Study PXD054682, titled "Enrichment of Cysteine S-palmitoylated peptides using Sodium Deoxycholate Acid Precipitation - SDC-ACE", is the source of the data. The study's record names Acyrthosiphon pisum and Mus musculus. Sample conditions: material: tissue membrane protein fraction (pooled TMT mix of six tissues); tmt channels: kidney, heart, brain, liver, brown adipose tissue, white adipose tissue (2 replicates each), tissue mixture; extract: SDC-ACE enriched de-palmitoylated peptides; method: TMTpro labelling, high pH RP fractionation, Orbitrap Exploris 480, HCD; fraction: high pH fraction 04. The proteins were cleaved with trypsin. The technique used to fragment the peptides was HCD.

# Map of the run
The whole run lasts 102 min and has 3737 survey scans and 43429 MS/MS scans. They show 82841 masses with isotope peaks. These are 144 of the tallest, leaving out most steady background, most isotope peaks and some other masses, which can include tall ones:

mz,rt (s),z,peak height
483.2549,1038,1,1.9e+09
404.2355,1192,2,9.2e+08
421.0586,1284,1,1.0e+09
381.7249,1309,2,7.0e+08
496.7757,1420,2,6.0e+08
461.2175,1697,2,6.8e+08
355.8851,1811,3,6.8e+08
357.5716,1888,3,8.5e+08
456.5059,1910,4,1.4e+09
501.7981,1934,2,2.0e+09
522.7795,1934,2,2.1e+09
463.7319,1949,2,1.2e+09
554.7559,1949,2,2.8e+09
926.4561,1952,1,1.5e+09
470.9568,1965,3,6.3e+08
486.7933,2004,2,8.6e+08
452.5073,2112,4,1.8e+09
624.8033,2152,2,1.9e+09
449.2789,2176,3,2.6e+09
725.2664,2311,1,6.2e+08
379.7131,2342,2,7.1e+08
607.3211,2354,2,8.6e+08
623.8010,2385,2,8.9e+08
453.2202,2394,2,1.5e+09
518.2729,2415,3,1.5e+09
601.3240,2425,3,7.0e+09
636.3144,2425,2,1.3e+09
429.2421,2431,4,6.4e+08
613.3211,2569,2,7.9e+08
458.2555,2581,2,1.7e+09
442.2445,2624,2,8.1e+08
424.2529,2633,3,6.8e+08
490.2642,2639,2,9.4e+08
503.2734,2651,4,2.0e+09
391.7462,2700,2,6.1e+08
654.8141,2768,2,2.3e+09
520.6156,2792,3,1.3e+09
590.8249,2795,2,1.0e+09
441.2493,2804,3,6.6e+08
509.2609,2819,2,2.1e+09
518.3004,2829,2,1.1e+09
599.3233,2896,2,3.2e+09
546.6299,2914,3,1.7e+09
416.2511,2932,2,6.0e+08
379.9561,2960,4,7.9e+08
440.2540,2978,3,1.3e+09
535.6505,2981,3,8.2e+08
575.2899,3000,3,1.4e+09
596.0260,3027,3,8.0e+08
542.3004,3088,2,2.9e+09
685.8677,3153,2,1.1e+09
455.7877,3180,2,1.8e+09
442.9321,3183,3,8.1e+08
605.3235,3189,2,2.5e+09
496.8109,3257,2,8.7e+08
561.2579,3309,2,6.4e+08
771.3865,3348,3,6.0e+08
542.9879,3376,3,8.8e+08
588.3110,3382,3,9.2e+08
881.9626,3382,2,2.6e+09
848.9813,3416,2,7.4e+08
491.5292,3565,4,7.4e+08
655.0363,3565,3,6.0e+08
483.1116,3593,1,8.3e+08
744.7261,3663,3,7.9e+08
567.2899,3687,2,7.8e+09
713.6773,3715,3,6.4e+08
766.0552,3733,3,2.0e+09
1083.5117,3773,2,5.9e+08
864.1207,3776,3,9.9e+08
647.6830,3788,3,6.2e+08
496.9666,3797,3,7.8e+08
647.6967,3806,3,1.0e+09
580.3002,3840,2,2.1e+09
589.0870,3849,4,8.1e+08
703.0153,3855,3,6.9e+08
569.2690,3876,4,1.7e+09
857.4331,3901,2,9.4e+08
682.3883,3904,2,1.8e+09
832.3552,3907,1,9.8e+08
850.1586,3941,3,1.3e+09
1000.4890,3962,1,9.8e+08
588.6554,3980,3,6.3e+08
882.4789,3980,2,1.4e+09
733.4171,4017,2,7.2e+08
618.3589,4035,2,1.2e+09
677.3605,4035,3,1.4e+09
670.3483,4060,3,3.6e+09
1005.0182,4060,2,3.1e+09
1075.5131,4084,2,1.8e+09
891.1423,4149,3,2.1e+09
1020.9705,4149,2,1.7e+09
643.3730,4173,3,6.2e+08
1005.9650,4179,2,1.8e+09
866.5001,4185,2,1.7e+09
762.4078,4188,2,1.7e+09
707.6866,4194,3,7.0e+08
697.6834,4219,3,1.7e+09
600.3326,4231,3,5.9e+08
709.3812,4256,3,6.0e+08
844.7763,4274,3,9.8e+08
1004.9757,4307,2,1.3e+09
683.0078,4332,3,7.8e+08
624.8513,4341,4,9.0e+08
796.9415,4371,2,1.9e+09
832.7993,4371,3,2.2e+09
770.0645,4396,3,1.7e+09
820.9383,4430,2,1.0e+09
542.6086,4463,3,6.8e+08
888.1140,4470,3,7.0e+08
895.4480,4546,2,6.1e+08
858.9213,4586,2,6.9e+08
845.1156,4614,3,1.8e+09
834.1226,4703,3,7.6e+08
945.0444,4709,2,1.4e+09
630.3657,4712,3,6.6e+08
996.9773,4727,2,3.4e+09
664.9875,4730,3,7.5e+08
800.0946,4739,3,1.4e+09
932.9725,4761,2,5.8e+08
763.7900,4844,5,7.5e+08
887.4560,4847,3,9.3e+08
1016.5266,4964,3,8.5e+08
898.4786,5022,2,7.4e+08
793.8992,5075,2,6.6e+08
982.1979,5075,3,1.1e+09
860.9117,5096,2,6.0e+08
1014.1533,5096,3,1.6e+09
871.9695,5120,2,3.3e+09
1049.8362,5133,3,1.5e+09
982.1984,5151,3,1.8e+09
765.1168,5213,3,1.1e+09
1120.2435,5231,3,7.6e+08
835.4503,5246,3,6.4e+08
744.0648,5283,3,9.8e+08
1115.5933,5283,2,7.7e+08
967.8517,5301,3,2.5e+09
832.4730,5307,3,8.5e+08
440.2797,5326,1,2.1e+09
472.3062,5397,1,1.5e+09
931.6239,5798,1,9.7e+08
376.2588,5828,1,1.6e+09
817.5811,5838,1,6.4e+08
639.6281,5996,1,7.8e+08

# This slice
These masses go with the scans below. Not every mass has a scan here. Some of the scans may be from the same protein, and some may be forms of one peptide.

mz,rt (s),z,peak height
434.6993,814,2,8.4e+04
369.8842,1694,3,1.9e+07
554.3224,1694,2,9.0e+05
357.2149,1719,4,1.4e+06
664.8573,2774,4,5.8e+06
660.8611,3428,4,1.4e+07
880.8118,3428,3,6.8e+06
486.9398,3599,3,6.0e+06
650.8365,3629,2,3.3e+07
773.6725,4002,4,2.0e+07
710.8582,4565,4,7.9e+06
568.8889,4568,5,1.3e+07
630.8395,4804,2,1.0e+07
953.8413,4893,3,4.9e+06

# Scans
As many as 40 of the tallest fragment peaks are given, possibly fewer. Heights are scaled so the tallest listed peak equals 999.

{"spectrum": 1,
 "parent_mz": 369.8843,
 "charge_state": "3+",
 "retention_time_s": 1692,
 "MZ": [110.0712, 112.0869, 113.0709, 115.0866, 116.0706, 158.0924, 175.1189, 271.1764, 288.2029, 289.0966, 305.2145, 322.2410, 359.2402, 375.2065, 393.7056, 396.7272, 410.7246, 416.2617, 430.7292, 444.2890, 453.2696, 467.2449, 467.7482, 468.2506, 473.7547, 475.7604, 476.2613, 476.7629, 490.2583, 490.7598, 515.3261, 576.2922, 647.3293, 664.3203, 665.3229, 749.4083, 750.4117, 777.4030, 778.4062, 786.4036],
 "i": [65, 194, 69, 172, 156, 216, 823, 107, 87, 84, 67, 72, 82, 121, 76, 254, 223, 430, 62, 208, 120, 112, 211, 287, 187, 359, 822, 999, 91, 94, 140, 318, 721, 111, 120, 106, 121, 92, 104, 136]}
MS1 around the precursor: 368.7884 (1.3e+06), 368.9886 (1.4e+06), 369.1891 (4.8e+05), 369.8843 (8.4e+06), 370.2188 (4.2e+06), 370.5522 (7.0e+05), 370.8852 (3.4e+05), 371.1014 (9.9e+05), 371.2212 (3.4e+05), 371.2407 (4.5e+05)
First choice: (tmtpro)-RAC(cam)GALR
Estimated confidence: almost certain, 99%
Source protein: Splicing regulator ARVCF (Arvcf, P98203)
Fragment ions: 175.1189 -> y1; 288.2029 -> y2; 359.2402 -> y3; 416.2617 -> y4; 576.2922 -> y5; 647.3293 -> y6; 749.4083 -> b4; 375.2065 -> b4^2+; 410.7246 -> b5^2+; 158.0924 -> y1-NH3; 271.1764 -> y2-NH3; 515.3261 -> b2-NH3; 289.0966 -> internal-AC(cam)G; 112.0869 -> imm. R-NH3; 305.2145 -> intact tag

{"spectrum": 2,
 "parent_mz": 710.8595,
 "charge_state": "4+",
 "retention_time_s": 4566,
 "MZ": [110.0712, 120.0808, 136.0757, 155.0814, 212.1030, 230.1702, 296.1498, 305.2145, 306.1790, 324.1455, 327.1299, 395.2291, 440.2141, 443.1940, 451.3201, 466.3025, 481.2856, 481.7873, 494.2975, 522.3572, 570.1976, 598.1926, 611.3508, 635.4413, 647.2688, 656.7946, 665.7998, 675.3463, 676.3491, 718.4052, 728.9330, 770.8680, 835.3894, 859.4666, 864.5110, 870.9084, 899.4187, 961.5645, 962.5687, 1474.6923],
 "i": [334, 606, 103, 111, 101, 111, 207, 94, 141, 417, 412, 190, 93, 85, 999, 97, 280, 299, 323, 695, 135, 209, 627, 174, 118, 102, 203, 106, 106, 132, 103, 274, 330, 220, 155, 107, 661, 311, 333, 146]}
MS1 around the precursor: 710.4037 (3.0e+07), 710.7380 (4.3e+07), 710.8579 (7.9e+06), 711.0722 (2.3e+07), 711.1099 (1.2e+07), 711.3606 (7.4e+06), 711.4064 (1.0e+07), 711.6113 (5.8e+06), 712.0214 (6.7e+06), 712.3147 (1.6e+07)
First choice: HWHADLRPDDSPLEAGLAFTC(cam)K(tmtpro)
Estimated confidence: highly likely, 90%
Source protein: Sarcosine dehydrogenase, mitochondrial (Sardh, Q99LB7)
Fragment ions: 451.3201 -> y1; 611.3508 -> y2; 306.1790 -> y2^2+; 859.4666 -> y4; 324.1455 -> b2; 647.2688 -> b5; 665.7998 -> b11^2+; 770.8680 -> b13^2+; 835.3894 -> b14^2+; 870.9084 -> b15^2+; 899.4187 -> b16^2+; 443.1940 -> b3-H2O; 656.7946 -> b11-H2O^2+; 296.1498 -> a2; 110.0712 -> imm. H; 120.0808 -> imm. F; 305.2145 -> intact tag

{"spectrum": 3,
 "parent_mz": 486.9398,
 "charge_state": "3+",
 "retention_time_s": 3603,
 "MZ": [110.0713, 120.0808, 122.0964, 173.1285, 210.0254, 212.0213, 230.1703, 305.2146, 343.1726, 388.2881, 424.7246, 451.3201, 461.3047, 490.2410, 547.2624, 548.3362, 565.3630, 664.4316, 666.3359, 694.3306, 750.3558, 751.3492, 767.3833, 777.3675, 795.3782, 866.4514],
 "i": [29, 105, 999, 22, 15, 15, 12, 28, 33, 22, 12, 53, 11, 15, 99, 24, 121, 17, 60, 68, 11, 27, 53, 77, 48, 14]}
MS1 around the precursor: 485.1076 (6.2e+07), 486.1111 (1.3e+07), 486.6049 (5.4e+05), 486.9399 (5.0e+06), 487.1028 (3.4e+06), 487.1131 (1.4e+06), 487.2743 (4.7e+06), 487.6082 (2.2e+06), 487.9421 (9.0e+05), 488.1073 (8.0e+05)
First choice: RADFGFTVNK(tmtpro)
Estimated confidence: almost certain, 99%
Source protein: Sarcosine dehydrogenase, mitochondrial (Sardh, Q99LB7)
Fragment ions: 451.3201 -> y1; 565.3630 -> y2; 664.4316 -> y3; 343.1726 -> b3; 490.2410 -> b4; 547.2624 -> b5; 694.3306 -> b6; 795.3782 -> b7; 548.3362 -> y2-NH3; 777.3675 -> b7-H2O; 666.3359 -> a6; 767.3833 -> a7; 120.0808 -> imm. F; 305.2146 -> intact tag

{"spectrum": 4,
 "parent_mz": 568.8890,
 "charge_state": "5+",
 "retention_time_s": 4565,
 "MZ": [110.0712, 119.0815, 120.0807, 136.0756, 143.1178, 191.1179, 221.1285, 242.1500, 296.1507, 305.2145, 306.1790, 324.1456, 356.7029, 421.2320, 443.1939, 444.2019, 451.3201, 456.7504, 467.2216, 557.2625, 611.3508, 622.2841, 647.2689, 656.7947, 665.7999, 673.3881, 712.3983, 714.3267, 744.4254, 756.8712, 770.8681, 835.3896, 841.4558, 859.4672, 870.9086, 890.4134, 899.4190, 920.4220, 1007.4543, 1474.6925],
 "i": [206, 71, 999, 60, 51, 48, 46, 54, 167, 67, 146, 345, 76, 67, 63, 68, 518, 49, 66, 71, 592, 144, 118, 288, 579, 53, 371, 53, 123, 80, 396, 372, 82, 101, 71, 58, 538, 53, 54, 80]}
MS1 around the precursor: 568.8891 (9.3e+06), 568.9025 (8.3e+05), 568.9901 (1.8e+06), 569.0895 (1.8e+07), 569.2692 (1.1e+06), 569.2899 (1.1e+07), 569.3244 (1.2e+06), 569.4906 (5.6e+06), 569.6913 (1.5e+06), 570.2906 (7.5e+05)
Same neutral mass as scan 2, at another charge and at about the same time. Shared peaks include that scan's b13^2+, b14^2+, b15^2+, b16^2+, y1, y2, y2^2+ and y4.
First choice: HWHADLRPDDSPLEAGLAFTC(cam)K(tmtpro)
Estimated confidence: almost certain, 99%
Source protein: Sarcosine dehydrogenase, mitochondrial (Sardh, Q99LB7)
Fragment ions: 451.3201 -> y1; 611.3508 -> y2; 306.1790 -> y2^2+; 712.3983 -> y3; 356.7029 -> y3^2+; 859.4672 -> y4; 324.1456 -> b2; 647.2689 -> b5; 622.2841 -> b10^2+; 665.7999 -> b11^2+; 444.2019 -> b11^3+; 714.3267 -> b12^2+; 770.8681 -> b13^2+; 835.3896 -> b14^2+; 557.2625 -> b14^3+; 870.9086 -> b15^2+; 899.4190 -> b16^2+; 841.4558 -> y4-H2O; 421.2320 -> y4-H2O^2+; 456.7504 -> y5-H2O^2+; 443.1939 -> b3-H2O; 656.7947 -> b11-H2O^2+; 890.4134 -> b16-H2O^2+; 296.1507 -> a2; 242.1500 -> internal-AGL; 110.0712 -> imm. H; 120.0807 -> imm. F; 305.2145 -> intact tag

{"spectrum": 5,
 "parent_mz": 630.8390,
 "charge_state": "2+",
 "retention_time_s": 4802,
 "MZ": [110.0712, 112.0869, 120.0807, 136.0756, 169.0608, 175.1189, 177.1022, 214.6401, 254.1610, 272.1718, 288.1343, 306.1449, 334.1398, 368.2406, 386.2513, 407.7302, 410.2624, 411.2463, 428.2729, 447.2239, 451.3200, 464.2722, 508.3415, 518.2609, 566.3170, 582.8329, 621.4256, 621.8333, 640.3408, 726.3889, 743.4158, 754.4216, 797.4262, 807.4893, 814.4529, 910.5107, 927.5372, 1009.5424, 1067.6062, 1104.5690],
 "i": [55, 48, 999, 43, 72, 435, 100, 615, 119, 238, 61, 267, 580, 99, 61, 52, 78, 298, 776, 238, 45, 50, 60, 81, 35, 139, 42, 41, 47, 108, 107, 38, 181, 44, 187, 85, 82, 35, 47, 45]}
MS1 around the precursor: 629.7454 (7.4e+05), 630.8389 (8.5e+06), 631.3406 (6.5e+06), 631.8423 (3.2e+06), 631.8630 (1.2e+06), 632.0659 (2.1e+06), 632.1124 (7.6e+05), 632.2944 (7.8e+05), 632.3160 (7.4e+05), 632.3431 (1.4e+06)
First choice: (ac)-SGFLASLDPRR
Estimated confidence: almost certain, 99%
Source protein: Solute carrier family 7 member 14 (Slc7a14, Q8BXR1)
Fragment ions: 175.1189 -> y1; 428.2729 -> y3; 743.4158 -> y6; 814.4529 -> y7; 407.7302 -> y7^2+; 927.5372 -> y8; 464.2722 -> y8^2+; 566.3170 -> y10^2+; 334.1398 -> b3; 447.2239 -> b4; 518.2609 -> b5; 410.2624 -> y3-H2O; 411.2463 -> y3-NH3; 726.3889 -> y6-NH3; 797.4262 -> y7-NH3; 910.5107 -> y8-NH3; 169.0608 -> b2-H2O; 306.1449 -> a3; 621.8333 -> prec-H2O^2+; 254.1610 -> internal-PR; 112.0869 -> imm. R-NH3; 120.0807 -> imm. F

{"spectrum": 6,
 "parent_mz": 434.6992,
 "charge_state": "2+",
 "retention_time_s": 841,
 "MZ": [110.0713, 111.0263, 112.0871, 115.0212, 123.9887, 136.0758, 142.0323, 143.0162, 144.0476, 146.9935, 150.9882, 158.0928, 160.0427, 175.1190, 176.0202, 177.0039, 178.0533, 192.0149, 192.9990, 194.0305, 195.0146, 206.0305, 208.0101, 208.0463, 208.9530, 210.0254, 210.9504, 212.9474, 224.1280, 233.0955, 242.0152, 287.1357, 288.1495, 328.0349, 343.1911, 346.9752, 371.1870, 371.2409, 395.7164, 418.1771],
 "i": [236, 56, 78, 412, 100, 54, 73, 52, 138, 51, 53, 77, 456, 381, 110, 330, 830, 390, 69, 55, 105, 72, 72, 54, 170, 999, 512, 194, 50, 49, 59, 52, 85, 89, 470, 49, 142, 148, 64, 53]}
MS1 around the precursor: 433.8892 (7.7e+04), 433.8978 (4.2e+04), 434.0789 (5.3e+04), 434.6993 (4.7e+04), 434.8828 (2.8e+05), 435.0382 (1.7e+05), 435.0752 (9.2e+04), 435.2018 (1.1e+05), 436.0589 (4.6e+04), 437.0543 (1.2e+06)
First choice: no reliable match

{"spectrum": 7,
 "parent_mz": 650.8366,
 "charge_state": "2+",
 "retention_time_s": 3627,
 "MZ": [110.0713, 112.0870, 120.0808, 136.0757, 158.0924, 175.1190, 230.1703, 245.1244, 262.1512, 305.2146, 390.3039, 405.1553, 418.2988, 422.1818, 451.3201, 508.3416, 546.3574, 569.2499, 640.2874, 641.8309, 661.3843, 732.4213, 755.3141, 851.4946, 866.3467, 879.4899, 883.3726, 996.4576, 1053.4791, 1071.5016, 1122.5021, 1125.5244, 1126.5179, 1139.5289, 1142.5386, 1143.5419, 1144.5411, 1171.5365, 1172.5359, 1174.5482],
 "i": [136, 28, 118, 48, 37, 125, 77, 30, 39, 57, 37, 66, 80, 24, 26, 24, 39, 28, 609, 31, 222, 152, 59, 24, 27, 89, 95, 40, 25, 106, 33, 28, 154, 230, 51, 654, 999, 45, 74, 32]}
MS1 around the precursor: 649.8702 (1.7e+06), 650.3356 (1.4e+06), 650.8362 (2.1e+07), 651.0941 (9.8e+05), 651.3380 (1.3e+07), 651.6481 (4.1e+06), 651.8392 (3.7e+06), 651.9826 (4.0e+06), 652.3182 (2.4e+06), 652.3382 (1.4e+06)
First choice: (tmtpro)-LQDAFC(cam)SR
Estimated confidence: almost certain, 99%
Source protein: Tether containing UBX domain for GLUT4 (Aspscr1, Q8VBT9)
Fragment ions: 175.1190 -> y1; 262.1512 -> y2; 422.1818 -> y3; 569.2499 -> y4; 640.2874 -> y5; 755.3141 -> y6; 883.3726 -> y7; 418.2988 -> b1; 546.3574 -> b2; 661.3843 -> b3; 732.4213 -> b4; 879.4899 -> b5; 158.0924 -> y1-NH3; 245.1244 -> y2-NH3; 405.1553 -> y3-NH3; 866.3467 -> y7-NH3; 390.3039 -> a1; 851.4946 -> a5; 641.8309 -> prec-H2O^2+; 112.0870 -> imm. R-NH3; 120.0808 -> imm. F; 305.2146 -> intact tag

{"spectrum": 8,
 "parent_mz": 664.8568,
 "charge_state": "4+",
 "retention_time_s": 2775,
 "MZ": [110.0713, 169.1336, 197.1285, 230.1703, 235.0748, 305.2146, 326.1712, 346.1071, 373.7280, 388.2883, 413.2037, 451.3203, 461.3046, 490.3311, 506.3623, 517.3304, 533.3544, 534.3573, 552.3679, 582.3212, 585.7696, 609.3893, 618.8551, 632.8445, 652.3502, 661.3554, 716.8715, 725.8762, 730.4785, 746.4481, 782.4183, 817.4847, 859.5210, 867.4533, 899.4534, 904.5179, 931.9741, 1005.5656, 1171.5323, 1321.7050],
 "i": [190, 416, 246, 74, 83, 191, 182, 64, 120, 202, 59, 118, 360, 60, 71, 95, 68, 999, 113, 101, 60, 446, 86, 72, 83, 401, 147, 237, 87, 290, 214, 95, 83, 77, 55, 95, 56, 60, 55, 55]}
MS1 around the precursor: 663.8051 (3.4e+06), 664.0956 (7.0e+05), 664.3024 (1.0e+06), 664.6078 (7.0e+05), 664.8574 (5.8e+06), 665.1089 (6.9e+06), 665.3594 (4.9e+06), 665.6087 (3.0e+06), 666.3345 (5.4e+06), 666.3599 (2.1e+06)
First choice: TK(tmtpro)PVESM(ox)LEGTGTTSAHGTK(tmtpro)
Estimated confidence: almost certain, 99%
Source protein: Solute carrier family 7 member 14 (Slc7a14, Q8BXR1)
Fragment ions: 451.3203 -> y1; 552.3679 -> y2; 609.3893 -> y3; 746.4481 -> y4; 373.7280 -> y4^2+; 817.4847 -> y5; 904.5179 -> y6; 1005.5656 -> y7; 582.3212 -> y9^2+; 632.8445 -> y10^2+; 1321.7050 -> y11; 661.3554 -> y11^2+; 725.8762 -> y12^2+; 782.4183 -> y13^2+; 899.4534 -> y15^2+; 534.3573 -> b2; 730.4785 -> b4; 859.5210 -> b5; 652.3502 -> y11-H2O^2+; 716.8715 -> y12-H2O^2+; 867.4533 -> y15-CH4SO^2+; 517.3304 -> b2-NH3; 506.3623 -> a2; 169.1336 -> internal-PV-CO; 197.1285 -> internal-PV; 235.0748 -> internal-SM(ox); 326.1712 -> internal-PVE; 413.2037 -> internal-PVES; 110.0713 -> imm. H; 305.2146 -> intact tag

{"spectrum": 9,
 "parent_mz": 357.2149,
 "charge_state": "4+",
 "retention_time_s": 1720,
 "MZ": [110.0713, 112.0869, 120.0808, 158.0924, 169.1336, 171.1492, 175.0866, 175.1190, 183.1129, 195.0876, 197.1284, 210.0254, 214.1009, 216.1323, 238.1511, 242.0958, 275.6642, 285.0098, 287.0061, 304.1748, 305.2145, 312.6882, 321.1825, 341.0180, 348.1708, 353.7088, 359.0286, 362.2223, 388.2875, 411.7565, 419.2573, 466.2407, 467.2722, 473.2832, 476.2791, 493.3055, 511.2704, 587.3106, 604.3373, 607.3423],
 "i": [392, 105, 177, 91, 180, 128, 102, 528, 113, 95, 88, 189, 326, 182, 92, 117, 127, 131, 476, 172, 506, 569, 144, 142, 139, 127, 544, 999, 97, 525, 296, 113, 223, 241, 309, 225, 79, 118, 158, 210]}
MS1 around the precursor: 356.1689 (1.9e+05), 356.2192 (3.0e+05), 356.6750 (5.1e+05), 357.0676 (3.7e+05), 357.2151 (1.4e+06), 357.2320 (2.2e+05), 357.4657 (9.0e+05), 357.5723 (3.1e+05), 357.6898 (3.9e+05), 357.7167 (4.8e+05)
First choice: (tmtpro)-NGQVVGHVRR
Estimated confidence: almost certain, 99%
Source protein: Sarcosine dehydrogenase, mitochondrial (Sardh, Q99LB7)
Fragment ions: 175.1190 -> y1; 312.6882 -> y5^2+; 362.2223 -> y6^2+; 411.7565 -> y7^2+; 419.2573 -> b1; 476.2791 -> b2; 604.3373 -> b3; 158.0924 -> y1-NH3; 275.6642 -> y4-NH3^2+; 607.3423 -> y5-NH3; 304.1748 -> y5-NH3^2+; 353.7088 -> y6-NH3^2+; 467.2722 -> y8-NH3^2+; 587.3106 -> b3-NH3; 195.0876 -> internal-GH; 110.0713 -> imm. H; 112.0869 -> imm. R-NH3; 305.2145 -> intact tag

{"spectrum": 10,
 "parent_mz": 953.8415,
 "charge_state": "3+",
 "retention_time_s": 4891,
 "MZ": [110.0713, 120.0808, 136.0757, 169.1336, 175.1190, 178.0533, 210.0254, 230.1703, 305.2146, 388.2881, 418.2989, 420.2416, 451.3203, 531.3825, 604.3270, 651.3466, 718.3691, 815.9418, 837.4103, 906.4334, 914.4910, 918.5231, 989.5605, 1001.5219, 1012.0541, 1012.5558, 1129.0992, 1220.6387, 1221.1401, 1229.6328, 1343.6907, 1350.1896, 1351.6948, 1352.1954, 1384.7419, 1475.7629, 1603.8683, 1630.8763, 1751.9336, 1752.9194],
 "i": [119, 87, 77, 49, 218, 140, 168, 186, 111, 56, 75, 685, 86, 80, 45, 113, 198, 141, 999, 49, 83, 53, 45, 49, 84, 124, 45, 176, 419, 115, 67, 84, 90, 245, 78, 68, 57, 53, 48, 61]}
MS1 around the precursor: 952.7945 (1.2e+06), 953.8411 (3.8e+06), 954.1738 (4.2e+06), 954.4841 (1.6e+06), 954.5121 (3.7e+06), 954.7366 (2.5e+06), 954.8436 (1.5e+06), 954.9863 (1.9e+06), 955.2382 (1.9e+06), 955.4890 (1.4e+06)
First choice: (tmtpro)-DPSGGPVSLDFVK(tmtpro)N(deam)GEYALER
Estimated confidence: almost certain, 99%
Source protein: Sarcosine dehydrogenase, mitochondrial (Sardh, Q99LB7)
Fragment ions: 175.1190 -> y1; 651.3466 -> y5; 837.4103 -> y7; 1384.7419 -> y9; 1630.8763 -> y11; 815.9418 -> y11^2+; 1220.6387 -> y20^2+; 420.2416 -> b1; 604.3270 -> b3; 718.3691 -> b5; 914.4910 -> b7; 1001.5219 -> b8; 1229.6328 -> b10; 1475.7629 -> b12; 1012.0541 -> b14^2+; 120.0808 -> imm. F; 136.0757 -> imm. Y; 305.2146 -> intact tag; 1012.5558 -> b14^2+ 13C; 1221.1401 -> y20^2+ 13C

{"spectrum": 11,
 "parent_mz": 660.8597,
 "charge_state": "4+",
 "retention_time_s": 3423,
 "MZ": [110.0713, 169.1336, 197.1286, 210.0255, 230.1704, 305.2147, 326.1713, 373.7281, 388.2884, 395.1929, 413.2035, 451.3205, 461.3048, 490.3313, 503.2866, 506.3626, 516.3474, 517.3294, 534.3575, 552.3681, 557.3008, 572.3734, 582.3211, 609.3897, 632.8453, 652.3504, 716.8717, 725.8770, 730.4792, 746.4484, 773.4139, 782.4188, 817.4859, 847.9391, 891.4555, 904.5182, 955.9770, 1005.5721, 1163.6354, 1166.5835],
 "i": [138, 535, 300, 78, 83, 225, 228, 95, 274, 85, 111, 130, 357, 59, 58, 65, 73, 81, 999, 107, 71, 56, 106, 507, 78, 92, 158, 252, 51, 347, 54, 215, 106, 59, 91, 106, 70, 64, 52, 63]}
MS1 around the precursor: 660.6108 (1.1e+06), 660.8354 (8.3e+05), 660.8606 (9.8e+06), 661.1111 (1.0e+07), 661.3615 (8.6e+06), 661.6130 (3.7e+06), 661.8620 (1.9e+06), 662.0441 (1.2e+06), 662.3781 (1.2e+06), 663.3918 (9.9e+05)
Compared with scan 8, the neutral mass is about 15.99 Da lighter. Recurring here: that scan's y4^2+, y5, y6, y7, y9^2+, y10^2+, y12^2+ and y13^2+. Shifted by that mass, divided by the ion's charge: scan 8's y15^2+ to 891.4555.
First choice: TK(tmtpro)PVESMLEGTGTTSAHGTK(tmtpro)
Estimated confidence: almost certain, 99%
Source protein: Solute carrier family 7 member 14 (Slc7a14, Q8BXR1)
Fragment ions: 451.3205 -> y1; 552.3681 -> y2; 609.3897 -> y3; 746.4484 -> y4; 373.7281 -> y4^2+; 817.4859 -> y5; 904.5182 -> y6; 1005.5721 -> y7; 503.2866 -> y7^2+; 1163.6354 -> y9; 582.3211 -> y9^2+; 632.8453 -> y10^2+; 725.8770 -> y12^2+; 782.4188 -> y13^2+; 847.9391 -> y14^2+; 891.4555 -> y15^2+; 955.9770 -> y16^2+; 534.3575 -> b2; 730.4792 -> b4; 652.3504 -> y11-H2O^2+; 716.8717 -> y12-H2O^2+; 773.4139 -> y13-H2O^2+; 516.3474 -> b2-H2O; 517.3294 -> b2-NH3; 506.3626 -> a2; 169.1336 -> internal-PV-CO; 197.1286 -> internal-PV; 326.1713 -> internal-PVE; 413.2035 -> internal-PVES; 110.0713 -> imm. H; 305.2147 -> intact tag

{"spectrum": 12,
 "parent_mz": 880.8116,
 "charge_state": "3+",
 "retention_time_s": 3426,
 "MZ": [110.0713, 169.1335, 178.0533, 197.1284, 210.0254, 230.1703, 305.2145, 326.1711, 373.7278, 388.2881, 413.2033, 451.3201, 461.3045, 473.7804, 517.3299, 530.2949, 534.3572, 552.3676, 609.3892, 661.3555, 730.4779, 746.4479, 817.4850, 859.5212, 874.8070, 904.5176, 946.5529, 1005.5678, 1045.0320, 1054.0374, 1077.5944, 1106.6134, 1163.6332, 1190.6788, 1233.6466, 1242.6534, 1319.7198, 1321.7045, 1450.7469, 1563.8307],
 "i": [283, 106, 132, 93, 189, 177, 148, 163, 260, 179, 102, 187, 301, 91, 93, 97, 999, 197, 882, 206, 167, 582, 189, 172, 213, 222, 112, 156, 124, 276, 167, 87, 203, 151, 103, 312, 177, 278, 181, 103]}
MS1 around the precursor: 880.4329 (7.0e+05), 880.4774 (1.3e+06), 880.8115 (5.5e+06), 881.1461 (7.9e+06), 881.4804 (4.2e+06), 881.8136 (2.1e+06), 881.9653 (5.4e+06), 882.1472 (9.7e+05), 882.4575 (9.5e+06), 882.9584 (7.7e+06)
The same neutral mass as scan 11, in a different charge state and at about the same time. The peaks in common include scan 11's y2, y3, y4, y4^2+, y5, y6, y7 and y9.
First choice: TK(tmtpro)PVESMLEGTGTTSAHGTK(tmtpro)
Estimated confidence: highly likely, 95%
Source protein: Solute carrier family 7 member 14 (Slc7a14, Q8BXR1)
Fragment ions: 451.3201 -> y1; 552.3676 -> y2; 609.3892 -> y3; 746.4479 -> y4; 373.7278 -> y4^2+; 817.4850 -> y5; 904.5176 -> y6; 1005.5678 -> y7; 1106.6134 -> y8; 1163.6332 -> y9; 1321.7045 -> y11; 661.3555 -> y11^2+; 1450.7469 -> y12; 1563.8307 -> y13; 1054.0374 -> y18^2+; 534.3572 -> b2; 730.4779 -> b4; 859.5212 -> b5; 946.5529 -> b6; 473.7804 -> b6^2+; 1077.5944 -> b7; 1190.6788 -> b8; 1319.7198 -> b9; 1045.0320 -> b18^2+; 517.3299 -> b2-NH3; 530.2949 -> b7-H2O^2+; 874.8070 -> prec-H2O^3+; 169.1335 -> internal-PV-CO; 197.1284 -> internal-PV; 326.1711 -> internal-PVE; 413.2033 -> internal-PVES; 110.0713 -> imm. H; 305.2145 -> intact tag

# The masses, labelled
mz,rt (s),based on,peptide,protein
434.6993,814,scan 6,not assigned,-
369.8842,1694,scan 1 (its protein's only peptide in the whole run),(tmtpro)-RAC(cam)GALR,Arvcf (rests on one peptide)
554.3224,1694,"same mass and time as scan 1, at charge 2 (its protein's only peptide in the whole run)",(tmtpro)-RAC(cam)GALR,Arvcf (rests on one peptide)
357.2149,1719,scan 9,(tmtpro)-NGQVVGHVRR,Sardh
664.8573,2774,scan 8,TK(tmtpro)PVESM(ox)LEGTGTTSAHGTK(tmtpro),Slc7a14
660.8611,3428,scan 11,TK(tmtpro)PVESMLEGTGTTSAHGTK(tmtpro),Slc7a14
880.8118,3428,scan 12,TK(tmtpro)PVESMLEGTGTTSAHGTK(tmtpro),Slc7a14
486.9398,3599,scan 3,RADFGFTVNK(tmtpro),Sardh
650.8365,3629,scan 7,(tmtpro)-LQDAFC(cam)SR,Aspscr1
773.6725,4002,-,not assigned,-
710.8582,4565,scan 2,HWHADLRPDDSPLEAGLAFTC(cam)K(tmtpro),Sardh
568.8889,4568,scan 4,HWHADLRPDDSPLEAGLAFTC(cam)K(tmtpro),Sardh
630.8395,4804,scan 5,(ac)-SGFLASLDPRR,Slc7a14
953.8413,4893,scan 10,(tmtpro)-DPSGGPVSLDFVK(tmtpro)N(deam)GEYALER,Sardh

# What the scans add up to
- Scans 2, 3, 4, 9 and 10: 4 peptides of Sarcosine dehydrogenase, mitochondrial (Sardh, Q99LB7). These scans cover residues 780-801, 846-864 and 873-893 of its 919 residues.
- Scans 5, 8, 11 and 12: 2 peptides of Solute carrier family 7 member 14 (Slc7a14, Q8BXR1). These scans cover residues 2-12 and 29-48 of its 771 residues.